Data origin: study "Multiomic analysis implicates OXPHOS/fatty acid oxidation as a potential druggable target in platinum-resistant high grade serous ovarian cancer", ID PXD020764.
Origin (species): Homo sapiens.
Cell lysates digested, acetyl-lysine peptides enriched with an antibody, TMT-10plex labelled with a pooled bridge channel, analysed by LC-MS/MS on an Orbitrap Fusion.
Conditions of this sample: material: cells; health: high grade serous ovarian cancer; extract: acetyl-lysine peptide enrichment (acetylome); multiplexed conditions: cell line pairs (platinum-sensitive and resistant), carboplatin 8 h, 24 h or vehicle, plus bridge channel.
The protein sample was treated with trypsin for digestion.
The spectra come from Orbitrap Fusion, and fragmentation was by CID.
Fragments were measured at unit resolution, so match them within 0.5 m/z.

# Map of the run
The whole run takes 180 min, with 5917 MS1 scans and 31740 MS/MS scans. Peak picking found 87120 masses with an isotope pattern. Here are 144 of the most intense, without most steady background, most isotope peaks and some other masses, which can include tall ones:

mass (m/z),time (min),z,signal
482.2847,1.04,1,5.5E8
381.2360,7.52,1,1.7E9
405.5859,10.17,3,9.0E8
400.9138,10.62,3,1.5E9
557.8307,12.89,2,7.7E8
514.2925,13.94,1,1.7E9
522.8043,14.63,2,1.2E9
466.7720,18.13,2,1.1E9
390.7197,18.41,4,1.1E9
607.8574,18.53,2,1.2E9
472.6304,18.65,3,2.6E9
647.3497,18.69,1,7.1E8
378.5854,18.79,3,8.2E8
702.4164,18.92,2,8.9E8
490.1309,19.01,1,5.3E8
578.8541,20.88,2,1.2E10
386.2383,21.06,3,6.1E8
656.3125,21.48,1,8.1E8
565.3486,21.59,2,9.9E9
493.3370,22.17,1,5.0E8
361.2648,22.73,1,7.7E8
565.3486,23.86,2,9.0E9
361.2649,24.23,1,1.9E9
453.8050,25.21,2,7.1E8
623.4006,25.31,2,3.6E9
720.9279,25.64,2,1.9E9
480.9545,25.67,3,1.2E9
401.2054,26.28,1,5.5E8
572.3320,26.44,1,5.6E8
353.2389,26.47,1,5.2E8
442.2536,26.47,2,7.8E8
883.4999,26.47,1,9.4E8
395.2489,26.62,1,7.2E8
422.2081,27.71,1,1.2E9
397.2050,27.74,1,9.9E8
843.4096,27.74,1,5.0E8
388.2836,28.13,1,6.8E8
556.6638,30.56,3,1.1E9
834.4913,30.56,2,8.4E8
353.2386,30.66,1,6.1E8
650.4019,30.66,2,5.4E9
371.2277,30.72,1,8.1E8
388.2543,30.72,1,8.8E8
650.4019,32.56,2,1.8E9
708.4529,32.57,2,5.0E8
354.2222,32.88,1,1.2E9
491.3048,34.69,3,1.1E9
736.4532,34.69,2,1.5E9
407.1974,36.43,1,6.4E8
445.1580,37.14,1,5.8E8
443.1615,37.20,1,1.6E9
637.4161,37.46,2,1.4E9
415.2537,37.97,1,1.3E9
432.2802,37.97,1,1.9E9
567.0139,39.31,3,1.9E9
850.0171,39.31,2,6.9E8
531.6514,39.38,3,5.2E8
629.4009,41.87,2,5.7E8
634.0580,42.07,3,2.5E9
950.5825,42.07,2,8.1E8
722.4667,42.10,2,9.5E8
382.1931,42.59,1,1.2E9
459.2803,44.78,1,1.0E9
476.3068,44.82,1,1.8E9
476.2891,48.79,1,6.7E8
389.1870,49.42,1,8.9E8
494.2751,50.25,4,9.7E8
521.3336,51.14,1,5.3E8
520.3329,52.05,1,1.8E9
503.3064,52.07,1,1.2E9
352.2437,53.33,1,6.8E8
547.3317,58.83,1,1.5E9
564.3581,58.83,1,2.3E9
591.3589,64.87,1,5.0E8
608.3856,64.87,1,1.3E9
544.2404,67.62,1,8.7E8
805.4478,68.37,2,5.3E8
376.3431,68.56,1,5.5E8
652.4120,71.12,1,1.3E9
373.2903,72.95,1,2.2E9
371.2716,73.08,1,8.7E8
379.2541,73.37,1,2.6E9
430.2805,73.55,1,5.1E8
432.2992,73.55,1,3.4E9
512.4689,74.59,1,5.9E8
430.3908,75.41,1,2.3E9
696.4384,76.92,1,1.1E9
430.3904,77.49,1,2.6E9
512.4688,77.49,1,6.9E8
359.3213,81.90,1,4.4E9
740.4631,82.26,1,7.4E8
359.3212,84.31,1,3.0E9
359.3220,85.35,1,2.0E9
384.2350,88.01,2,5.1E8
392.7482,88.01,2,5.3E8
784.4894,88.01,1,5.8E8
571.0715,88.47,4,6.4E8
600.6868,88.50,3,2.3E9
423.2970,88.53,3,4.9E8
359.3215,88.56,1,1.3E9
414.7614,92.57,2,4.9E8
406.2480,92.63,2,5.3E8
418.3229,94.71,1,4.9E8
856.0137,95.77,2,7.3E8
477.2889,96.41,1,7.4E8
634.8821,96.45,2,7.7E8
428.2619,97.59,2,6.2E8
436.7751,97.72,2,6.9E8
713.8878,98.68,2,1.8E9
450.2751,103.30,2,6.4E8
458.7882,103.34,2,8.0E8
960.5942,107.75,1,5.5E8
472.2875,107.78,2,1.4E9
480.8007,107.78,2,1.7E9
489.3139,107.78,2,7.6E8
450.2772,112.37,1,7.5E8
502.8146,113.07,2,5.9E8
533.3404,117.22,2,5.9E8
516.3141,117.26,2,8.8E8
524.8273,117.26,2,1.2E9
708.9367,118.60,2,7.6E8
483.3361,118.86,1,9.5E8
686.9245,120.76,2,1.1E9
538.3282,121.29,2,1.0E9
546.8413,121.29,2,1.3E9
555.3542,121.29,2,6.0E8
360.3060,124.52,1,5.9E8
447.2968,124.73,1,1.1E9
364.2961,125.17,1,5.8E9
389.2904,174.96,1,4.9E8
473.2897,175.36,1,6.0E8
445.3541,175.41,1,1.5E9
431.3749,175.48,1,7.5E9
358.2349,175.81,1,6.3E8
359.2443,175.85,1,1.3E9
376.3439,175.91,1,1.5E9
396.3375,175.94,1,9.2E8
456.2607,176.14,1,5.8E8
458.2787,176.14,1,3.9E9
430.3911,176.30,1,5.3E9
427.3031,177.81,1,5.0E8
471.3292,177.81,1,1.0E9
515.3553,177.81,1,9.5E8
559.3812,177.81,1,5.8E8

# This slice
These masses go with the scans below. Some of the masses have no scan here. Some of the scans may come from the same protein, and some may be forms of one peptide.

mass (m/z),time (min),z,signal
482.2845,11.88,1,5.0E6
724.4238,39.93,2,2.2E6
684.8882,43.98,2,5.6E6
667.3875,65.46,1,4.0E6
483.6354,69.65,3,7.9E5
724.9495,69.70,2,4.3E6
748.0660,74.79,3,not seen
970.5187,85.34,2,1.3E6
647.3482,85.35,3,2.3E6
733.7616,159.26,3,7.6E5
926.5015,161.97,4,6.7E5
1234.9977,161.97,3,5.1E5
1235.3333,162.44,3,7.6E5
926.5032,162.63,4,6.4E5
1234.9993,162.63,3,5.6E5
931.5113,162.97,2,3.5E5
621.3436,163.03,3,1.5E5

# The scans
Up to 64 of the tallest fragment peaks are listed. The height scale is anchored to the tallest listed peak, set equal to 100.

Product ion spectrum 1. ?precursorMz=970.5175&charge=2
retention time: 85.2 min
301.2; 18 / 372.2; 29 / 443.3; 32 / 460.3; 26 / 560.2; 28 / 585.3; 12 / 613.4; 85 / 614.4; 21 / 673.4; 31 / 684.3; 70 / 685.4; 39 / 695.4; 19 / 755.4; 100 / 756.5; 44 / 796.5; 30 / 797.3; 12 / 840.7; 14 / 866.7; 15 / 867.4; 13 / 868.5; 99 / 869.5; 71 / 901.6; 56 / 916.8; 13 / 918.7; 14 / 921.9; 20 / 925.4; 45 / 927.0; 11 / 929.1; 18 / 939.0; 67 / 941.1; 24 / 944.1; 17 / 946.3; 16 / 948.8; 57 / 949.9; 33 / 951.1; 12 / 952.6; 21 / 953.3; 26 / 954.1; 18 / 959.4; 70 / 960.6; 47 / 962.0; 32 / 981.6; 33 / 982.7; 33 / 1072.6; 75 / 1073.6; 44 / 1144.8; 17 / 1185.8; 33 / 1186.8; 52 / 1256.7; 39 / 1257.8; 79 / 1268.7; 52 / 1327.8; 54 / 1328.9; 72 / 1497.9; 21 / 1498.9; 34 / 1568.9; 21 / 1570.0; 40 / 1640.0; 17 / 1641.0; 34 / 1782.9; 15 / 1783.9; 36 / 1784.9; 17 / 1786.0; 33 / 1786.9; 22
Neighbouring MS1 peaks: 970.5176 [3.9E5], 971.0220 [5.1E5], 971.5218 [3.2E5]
Matches:
1. [+229.1629]-AAAK[+42.0106]AALIYTC[+57.0215]TVC[+57.0215]R: 0.99
Labelled peaks: 695.4 y5+, 796.5 y6+, 959.4 y7+, 1072.6 y8+, 1185.8 y9+, 1256.7 y10+, 1327.8 y11+, 1497.9 y12+, 1568.9 y13+, 1640.0 y14+, 301.2 b1+, 372.2 b2+, 443.3 b3+, 613.4 b4+, 684.3 b5+, 755.4 b6+, 868.5 b7+, 981.6 b8+, 1144.8 b9+, 585.3 a4+, 614.4 b4+ isotope, 685.4 b5+ isotope, 756.5 b6+ isotope, 797.3 y6+ isotope, 869.5 b7+ isotope, 1073.6 y8+ isotope

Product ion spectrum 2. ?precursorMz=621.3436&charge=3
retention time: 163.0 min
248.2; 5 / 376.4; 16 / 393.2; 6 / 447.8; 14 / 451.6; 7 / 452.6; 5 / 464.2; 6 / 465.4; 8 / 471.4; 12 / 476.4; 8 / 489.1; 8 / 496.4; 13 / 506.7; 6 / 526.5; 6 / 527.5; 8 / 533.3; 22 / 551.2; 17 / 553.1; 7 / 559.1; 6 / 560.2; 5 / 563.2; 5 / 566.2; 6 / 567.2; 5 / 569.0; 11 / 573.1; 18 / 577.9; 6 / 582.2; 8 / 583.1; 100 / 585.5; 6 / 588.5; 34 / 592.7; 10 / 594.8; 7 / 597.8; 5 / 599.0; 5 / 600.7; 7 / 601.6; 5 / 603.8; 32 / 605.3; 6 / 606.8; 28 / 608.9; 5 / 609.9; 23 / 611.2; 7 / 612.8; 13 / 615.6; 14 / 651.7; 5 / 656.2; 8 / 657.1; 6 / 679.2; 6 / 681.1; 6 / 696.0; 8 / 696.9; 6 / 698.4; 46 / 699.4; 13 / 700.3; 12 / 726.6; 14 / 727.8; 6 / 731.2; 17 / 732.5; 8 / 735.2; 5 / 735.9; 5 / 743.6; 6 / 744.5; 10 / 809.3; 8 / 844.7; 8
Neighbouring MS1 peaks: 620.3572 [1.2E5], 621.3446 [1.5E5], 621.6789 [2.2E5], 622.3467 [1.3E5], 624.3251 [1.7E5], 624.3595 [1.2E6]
Matches:
1. [+229.1629]-LVFAAYGNVFSAFAR: 0.90
Labelled peaks: 393.2 y3+, 464.2 y4+, 551.2 y5+, 698.4 y6+, 566.2 y10++, 583.1 b9++, 809.3 b13++, 726.6 b12-H2O++, 533.3 b8++ or y5-H2O+, 615.6 parent-H2O+++, 699.4 y6+ isotope

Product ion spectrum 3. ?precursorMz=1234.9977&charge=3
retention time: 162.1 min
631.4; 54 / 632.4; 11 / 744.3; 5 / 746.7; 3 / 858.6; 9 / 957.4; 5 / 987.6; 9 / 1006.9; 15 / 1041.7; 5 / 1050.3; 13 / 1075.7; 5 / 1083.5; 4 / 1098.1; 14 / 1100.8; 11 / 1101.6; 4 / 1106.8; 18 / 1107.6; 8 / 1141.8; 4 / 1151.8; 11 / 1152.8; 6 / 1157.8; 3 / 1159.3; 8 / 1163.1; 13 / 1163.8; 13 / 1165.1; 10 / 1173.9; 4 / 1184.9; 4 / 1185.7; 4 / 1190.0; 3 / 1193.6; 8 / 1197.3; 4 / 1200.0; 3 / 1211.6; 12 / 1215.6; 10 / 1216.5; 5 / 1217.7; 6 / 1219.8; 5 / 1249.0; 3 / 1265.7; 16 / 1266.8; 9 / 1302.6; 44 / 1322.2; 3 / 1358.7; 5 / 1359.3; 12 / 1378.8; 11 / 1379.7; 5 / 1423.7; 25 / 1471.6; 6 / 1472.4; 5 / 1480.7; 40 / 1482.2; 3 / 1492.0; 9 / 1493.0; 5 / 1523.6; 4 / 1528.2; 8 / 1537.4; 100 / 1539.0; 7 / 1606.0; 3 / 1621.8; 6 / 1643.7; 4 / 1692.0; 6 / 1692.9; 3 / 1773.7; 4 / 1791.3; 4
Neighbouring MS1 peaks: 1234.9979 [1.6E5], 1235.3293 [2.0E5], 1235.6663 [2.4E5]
Matches:
1. [+229.1629]-RVYGSFLVNPESGYNVSLLYDLENLPASK[+229.1629]: 0.99
Labelled peaks: 631.4 y4+, 858.6 y6+, 987.6 y7+, 1100.8 y8+, 1215.6 y9+, 1378.8 y10+, 1692.0 y13+, 1219.8 y20++, 1151.8 b8+, 1265.7 b9+, 1006.9 b16++, 1050.3 b17++, 1163.1 b19++, 1302.6 b21++, 1358.7 b22++, 1423.7 b23++, 1480.7 b24++, 1106.8 y18++ or b18++, 1492.0 y11+ or b11+, 632.4 y4+ isotope, 1152.8 b8+ isotope, 1216.5 y9+ isotope, 1266.8 b9+ isotope, 1379.7 y10+ isotope, 1692.9 y13+ isotope

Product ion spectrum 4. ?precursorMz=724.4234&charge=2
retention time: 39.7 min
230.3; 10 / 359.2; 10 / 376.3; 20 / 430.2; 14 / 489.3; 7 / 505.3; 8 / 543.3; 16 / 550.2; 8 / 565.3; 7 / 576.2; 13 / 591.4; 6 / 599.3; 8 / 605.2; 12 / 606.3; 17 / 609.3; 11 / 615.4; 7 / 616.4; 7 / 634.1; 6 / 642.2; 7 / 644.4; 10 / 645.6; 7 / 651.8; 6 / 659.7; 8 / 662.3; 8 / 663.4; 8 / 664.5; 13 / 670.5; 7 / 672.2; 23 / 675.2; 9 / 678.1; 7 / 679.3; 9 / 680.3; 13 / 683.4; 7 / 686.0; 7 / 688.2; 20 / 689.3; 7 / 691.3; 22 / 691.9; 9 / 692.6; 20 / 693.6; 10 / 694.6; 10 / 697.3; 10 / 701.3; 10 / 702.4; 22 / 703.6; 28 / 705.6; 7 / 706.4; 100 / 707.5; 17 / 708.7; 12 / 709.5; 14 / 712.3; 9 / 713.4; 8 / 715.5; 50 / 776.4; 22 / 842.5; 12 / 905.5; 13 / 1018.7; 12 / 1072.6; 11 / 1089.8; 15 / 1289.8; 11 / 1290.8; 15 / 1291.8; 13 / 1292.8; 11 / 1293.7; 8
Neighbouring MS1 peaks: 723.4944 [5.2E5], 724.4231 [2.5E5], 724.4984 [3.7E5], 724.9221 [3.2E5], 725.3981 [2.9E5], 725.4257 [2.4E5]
Matches:
1. [+229.1629]-EALEK[+42.0106]TEK[+229.1629]: 0.99
Labelled peaks: 376.3 y1+, 505.3 y2+, 606.3 y3+, 776.4 y4+, 905.5 y5+, 1018.7 y6+, 359.2 b1+, 430.2 b2+, 543.3 b3+, 842.5 b5+, 644.4 a4+, 1072.6 b7+ or y7-NH3+, 715.5 parent-H2O++

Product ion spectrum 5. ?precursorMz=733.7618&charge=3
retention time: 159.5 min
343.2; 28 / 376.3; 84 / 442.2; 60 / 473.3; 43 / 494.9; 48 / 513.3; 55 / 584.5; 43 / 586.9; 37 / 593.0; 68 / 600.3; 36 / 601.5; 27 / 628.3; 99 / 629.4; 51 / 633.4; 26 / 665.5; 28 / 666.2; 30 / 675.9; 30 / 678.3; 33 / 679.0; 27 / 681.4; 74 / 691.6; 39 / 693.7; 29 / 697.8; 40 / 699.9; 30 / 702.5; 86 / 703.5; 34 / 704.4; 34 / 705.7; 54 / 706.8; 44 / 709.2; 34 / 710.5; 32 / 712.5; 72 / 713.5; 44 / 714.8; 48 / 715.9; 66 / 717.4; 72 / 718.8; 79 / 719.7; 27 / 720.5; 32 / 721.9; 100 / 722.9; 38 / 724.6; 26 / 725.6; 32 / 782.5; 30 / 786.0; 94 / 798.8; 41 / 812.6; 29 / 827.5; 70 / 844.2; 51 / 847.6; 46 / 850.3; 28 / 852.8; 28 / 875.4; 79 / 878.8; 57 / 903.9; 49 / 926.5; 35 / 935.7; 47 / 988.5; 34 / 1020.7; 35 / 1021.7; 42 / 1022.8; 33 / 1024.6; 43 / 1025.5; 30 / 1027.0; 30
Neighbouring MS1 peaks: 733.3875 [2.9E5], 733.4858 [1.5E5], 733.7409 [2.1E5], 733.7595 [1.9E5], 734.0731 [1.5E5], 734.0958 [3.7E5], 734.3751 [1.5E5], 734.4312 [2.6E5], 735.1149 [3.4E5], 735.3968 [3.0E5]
Matches:
1. [+229.1629]-WIAFQILTAVDQAHK[+229.1629]: 0.99
Labelled peaks: 376.3 y1+, 513.3 y2+, 584.5 y3+, 712.5 y4+, 827.5 y5+, 926.5 y6+, 600.3 b3+, 844.2 b13++

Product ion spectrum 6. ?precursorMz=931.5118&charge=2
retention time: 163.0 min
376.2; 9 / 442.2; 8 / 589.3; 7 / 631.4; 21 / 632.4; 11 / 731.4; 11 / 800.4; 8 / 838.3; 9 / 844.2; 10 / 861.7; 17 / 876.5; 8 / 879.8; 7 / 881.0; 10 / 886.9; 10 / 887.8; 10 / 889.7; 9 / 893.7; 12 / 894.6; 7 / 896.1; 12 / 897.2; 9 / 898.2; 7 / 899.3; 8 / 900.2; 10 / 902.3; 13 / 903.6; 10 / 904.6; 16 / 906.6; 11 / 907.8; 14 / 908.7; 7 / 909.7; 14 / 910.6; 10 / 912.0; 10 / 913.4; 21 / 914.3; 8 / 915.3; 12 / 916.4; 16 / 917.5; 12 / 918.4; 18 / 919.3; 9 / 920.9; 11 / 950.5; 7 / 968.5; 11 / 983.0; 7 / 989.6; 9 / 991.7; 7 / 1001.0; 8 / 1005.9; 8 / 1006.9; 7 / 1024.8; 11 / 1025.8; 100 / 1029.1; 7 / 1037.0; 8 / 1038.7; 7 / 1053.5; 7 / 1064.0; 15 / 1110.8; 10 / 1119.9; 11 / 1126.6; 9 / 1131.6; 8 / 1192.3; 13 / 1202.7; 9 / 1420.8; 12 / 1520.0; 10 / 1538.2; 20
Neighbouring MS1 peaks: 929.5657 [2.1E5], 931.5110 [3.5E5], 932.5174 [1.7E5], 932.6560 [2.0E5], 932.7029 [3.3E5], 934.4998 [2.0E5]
Matches:
1. [+229.1629]-LVFAAYGNVFSAFAR: 0.90
Labelled peaks: 968.5 y9+, 1131.6 y10+, 1202.7 y11+, 1420.8 y13+, 1520.0 y14+, 442.2 b2+, 589.3 b3+, 731.4 b5+, 376.2 y3-NH3+, 950.5 y9-H2O+, 876.5 b6-H2O+

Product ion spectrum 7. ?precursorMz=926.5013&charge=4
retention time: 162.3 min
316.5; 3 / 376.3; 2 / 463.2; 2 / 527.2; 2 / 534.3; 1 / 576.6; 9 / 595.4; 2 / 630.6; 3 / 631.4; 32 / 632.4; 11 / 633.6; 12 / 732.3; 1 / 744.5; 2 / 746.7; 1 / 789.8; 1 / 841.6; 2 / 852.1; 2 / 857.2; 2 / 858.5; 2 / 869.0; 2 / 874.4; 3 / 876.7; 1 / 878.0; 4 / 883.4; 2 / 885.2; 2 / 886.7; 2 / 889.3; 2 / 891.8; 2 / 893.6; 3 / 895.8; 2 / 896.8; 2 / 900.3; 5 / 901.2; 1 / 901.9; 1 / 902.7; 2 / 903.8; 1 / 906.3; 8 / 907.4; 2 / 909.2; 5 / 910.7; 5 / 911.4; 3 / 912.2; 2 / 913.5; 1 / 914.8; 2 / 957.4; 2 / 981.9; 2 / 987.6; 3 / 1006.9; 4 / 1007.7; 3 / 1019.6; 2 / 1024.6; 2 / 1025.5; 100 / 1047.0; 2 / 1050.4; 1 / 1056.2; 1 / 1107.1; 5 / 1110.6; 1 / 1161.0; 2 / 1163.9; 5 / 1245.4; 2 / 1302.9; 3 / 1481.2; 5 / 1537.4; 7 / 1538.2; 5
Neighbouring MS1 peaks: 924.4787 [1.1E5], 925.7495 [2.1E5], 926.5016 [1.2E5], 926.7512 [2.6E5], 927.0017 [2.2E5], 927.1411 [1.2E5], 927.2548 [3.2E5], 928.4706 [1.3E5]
Same neutral mass as scan 3, at another charge and at about the same time. The peaks in common include that scan's b16++, y4+, y6+ and y7+.
Matches:
1. [+229.1629]-RVYGSFLVNPESGYNVSLLYDLENLPASK[+229.1629]: 0.99
Labelled peaks: 631.4 y4+, 858.5 y6+, 987.6 y7+, 576.6 b8++, 633.6 b9++, 900.3 b14++, 957.4 b15++, 1006.9 b16++, 1025.5 y16-H2O++, 911.4 a6+, 632.4 y4+ isotope

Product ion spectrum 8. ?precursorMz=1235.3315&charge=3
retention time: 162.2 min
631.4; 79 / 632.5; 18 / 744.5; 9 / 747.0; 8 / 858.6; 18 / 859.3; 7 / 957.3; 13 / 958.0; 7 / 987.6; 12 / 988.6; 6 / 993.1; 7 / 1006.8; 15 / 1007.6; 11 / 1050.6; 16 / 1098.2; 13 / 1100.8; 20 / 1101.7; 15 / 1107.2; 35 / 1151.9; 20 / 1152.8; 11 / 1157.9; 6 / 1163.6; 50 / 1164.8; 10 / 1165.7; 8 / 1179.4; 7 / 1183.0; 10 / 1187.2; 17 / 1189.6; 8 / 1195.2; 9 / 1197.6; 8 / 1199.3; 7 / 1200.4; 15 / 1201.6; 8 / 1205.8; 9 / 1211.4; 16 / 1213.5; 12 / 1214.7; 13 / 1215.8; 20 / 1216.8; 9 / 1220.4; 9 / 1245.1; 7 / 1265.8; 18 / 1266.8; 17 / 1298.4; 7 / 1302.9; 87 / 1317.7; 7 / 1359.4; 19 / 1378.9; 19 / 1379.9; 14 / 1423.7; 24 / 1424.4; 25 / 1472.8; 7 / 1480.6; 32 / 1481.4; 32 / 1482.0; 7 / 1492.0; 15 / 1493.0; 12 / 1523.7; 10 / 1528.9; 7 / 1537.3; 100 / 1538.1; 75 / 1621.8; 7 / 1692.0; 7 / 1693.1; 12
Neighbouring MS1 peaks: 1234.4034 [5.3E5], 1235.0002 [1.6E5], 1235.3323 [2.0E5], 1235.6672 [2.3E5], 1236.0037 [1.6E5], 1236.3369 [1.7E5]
Relative to scan 7, this peptide measures about 1.00 Da heavier. The peaks in common include that scan's y4+, y6+ and y7+.
Matches:
1. [+229.1629]-RVYGSFLVN[+0.9840]PESGYNVSLLYDLENLPASK[+229.1629]: 0.75
2. [+229.1629]-RVYGSFLVNPESGYN[+0.9840]VSLLYDLENLPASK[+229.1629]: 0.10
Labelled peaks (top candidate): 631.4 y4+, 744.5 y5+, 858.6 y6+, 987.6 y7+, 1100.8 y8+, 1215.8 y9+, 1378.9 y10+, 1492.0 y11+, 1692.0 y13+, 1151.9 b8+, 1050.6 b17++, 1163.6 b19++, 1245.1 b20++, 1302.9 b21++, 1359.4 b22++, 1423.7 b23++, 1480.6 b24++, 1537.3 b25++, 1621.8 b27++, 1317.7 y22-H2O++, 632.5 y4+ isotope, 988.6 y7+ isotope, 1101.7 y8+ isotope, 1152.8 b8+ isotope, 1216.8 y9+ isotope, 1379.9 y10+ isotope, 1493.0 y11+ isotope

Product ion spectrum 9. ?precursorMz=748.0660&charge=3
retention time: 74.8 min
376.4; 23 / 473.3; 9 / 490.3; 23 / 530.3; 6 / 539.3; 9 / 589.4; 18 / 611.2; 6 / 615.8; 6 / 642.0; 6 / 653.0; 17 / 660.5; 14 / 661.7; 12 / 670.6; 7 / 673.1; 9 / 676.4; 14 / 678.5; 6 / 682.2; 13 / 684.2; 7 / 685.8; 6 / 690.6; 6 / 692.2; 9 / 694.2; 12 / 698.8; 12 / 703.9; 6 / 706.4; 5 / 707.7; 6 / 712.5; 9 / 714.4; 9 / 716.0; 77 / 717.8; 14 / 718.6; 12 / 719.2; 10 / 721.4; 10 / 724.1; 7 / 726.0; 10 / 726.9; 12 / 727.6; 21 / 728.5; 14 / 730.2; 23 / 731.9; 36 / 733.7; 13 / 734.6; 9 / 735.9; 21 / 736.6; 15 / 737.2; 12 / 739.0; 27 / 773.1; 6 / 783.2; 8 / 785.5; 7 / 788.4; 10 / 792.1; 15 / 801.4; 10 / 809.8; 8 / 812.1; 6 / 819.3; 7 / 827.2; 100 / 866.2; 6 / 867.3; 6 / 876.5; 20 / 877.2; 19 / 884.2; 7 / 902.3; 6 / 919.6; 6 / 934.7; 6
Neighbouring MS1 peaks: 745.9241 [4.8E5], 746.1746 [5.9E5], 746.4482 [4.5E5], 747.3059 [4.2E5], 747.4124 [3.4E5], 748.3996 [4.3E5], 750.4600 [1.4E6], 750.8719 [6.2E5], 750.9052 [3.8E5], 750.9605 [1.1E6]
Matches:
1. [+229.1629]-MAGAMSTTAK[+42.0106]TMQAVNK[+229.1629] via the M+1 peak: 0.99
Labelled peaks: 376.4 y1+, 490.3 y2+, 589.4 y3+, 660.5 y4+, 788.4 y5+, 919.6 y6+, 682.2 y10++, 877.2 y14++, 611.2 b10++, 727.6 b12++, 827.2 b14++, 876.5 b15++, 473.3 y2-NH3+

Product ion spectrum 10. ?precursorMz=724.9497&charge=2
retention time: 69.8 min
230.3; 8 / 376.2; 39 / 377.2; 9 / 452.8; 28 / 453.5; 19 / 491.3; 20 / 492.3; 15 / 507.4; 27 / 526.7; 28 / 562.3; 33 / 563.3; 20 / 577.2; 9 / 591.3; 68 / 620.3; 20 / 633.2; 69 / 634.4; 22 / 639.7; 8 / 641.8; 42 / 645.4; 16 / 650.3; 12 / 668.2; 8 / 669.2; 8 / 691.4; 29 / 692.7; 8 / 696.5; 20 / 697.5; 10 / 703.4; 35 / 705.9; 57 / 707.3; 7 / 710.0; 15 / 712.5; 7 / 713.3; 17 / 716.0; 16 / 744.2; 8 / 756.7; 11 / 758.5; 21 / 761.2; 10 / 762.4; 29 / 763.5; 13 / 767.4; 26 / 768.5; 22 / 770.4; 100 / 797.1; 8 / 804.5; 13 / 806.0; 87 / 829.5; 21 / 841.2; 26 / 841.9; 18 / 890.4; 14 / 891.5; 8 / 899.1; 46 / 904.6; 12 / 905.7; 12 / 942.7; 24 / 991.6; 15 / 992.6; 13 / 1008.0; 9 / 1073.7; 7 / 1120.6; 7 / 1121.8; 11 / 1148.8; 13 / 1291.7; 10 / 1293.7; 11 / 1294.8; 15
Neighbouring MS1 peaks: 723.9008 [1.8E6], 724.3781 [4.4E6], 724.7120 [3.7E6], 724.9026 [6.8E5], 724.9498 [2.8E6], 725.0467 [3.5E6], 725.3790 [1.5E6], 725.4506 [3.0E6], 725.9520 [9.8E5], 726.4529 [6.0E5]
Matches:
1. [+229.1629]-ASSK[+42.0106]LAIMK[+229.1629]: 0.90
Labelled peaks: 376.2 y1+, 507.4 y2+, 620.3 y3+, 691.4 y4+, 804.5 y5+, 1148.8 y8+, 645.4 b4+, 758.5 b5+, 829.5 b6+, 942.7 b7+, 1073.7 b8+, 716.0 parent-H2O++, 377.2 y1+ isotope

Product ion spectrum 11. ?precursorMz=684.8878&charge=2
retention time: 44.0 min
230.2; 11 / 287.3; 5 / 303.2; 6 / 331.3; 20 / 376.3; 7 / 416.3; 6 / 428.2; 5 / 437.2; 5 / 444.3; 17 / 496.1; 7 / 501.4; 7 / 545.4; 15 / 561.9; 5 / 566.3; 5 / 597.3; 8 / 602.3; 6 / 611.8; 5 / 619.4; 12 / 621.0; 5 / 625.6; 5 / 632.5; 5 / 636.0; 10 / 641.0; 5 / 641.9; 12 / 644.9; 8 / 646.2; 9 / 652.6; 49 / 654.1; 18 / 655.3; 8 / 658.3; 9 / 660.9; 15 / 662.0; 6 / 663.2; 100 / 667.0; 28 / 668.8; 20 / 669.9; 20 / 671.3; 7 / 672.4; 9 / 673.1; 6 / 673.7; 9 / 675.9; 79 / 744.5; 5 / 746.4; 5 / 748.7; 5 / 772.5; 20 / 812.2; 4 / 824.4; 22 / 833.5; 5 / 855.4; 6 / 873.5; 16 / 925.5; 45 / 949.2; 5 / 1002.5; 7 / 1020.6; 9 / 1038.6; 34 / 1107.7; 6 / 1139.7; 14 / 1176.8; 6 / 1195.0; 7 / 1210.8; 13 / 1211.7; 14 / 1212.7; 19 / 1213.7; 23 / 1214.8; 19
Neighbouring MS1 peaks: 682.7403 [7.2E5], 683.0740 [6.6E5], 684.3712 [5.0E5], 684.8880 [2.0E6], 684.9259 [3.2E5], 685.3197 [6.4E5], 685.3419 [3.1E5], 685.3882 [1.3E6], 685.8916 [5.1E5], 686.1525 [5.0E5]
Matches:
1. [+229.1629]-TITGK[+42.0106]TFSSR: 0.99
Labelled peaks: 496.1 y4+, 597.3 y5+, 824.4 y7+, 925.5 y8+, 1038.6 y9+, 331.3 b1+, 444.3 b2+, 545.4 b3+, 602.3 b4+, 772.5 b5+, 873.5 b6+, 1020.6 b7+, 1107.7 b8+, 1002.5 b7-H2O+, 1176.8 b9-H2O+, 303.2 a1+, 416.3 a2+, 744.5 a5+, 675.9 parent-H2O++

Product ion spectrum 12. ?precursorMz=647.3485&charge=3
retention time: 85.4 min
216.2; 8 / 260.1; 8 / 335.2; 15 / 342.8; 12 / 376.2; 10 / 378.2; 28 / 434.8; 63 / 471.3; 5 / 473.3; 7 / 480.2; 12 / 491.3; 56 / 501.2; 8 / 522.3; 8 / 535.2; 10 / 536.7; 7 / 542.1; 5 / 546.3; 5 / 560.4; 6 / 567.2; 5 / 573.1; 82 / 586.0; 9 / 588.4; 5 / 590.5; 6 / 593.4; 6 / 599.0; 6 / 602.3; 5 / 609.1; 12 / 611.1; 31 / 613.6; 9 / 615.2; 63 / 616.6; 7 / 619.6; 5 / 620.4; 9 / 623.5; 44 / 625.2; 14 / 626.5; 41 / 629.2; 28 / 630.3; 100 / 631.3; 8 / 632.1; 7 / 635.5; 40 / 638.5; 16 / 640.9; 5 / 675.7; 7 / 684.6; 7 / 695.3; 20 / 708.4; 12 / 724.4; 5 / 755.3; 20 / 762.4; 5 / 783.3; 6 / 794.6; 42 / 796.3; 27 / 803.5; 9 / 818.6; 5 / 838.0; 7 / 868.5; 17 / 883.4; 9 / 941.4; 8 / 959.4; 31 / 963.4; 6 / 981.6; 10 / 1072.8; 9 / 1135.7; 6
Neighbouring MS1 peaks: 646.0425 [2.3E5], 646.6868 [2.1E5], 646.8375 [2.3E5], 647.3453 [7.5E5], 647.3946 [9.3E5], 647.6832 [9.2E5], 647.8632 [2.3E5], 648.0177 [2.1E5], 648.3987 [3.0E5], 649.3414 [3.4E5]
The same neutral mass as scan 1, at another charge and at about the same time. Shared peaks include that scan's b5+, b6+, b7+, b8+, y5+, y6+ and y7+.
Matches:
1. [+229.1629]-AAAK[+42.0106]AALIYTC[+57.0215]TVC[+57.0215]R: 0.99
Labelled peaks: 335.2 y2+, 535.2 y4+, 695.3 y5+, 796.3 y6+, 959.4 y7+, 480.2 y7++, 536.7 y8++, 593.4 y9++, 629.2 y10++, 684.6 b5+, 342.8 b5++, 755.3 b6+, 378.2 b6++, 868.5 b7+, 434.8 b7++, 981.6 b8+, 491.3 b8++, 573.1 b9++, 623.5 b10++, 803.5 b13++, 883.4 b14++, 941.4 y7-H2O+, 471.3 y7-H2O++, 794.6 b13-H2O++

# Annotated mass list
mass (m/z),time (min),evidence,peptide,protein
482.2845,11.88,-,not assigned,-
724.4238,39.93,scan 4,[+229.1629]-EALEK[+42.0106]TEK[+229.1629],ACTN4
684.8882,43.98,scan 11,[+229.1629]-TITGK[+42.0106]TFSSR,ARPC2
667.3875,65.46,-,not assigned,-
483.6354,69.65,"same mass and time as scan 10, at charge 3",[+229.1629]-ASSK[+42.0106]LAIMK[+229.1629],RFC1
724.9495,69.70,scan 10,[+229.1629]-ASSK[+42.0106]LAIMK[+229.1629],RFC1
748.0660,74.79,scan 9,[+229.1629]-MAGAMSTTAK[+42.0106]TMQAVNK[+229.1629] via the M+1 peak,CHMP2B
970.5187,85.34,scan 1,[+229.1629]-AAAK[+42.0106]AALIYTC[+57.0215]TVC[+57.0215]R,ZNF706
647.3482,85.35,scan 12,[+229.1629]-AAAK[+42.0106]AALIYTC[+57.0215]TVC[+57.0215]R,ZNF706
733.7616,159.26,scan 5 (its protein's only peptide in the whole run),[+229.1629]-WIAFQILTAVDQAHK[+229.1629],PIK3R4 (rests on one peptide)
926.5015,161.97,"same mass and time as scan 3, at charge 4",[+229.1629]-RVYGSFLVNPESGYNVSLLYDLENLPASK[+229.1629],ARPC2
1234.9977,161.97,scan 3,[+229.1629]-RVYGSFLVNPESGYNVSLLYDLENLPASK[+229.1629],ARPC2
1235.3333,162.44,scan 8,[+229.1629]-RVYGSFLVN[+0.9840]PESGYNVSLLYDLENLPASK[+229.1629] (uncertain),"ARPC2, if the peptide is right"
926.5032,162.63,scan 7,[+229.1629]-RVYGSFLVNPESGYNVSLLYDLENLPASK[+229.1629],ARPC2
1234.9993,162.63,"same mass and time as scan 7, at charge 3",[+229.1629]-RVYGSFLVNPESGYNVSLLYDLENLPASK[+229.1629],ARPC2
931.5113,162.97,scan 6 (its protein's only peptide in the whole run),[+229.1629]-LVFAAYGNVFSAFAR,WDR36 (rests on one peptide)
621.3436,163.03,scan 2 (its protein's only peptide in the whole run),[+229.1629]-LVFAAYGNVFSAFAR,WDR36 (rests on one peptide)

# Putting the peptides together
- Scans 3, 7 and 11: 2 peptides of Actin-related protein 2/3 complex subunit 2 (ARPC2, O15144). These scans cover residues 78-106 and 291-300 of its 300 residues. Scan 8 may belong here too.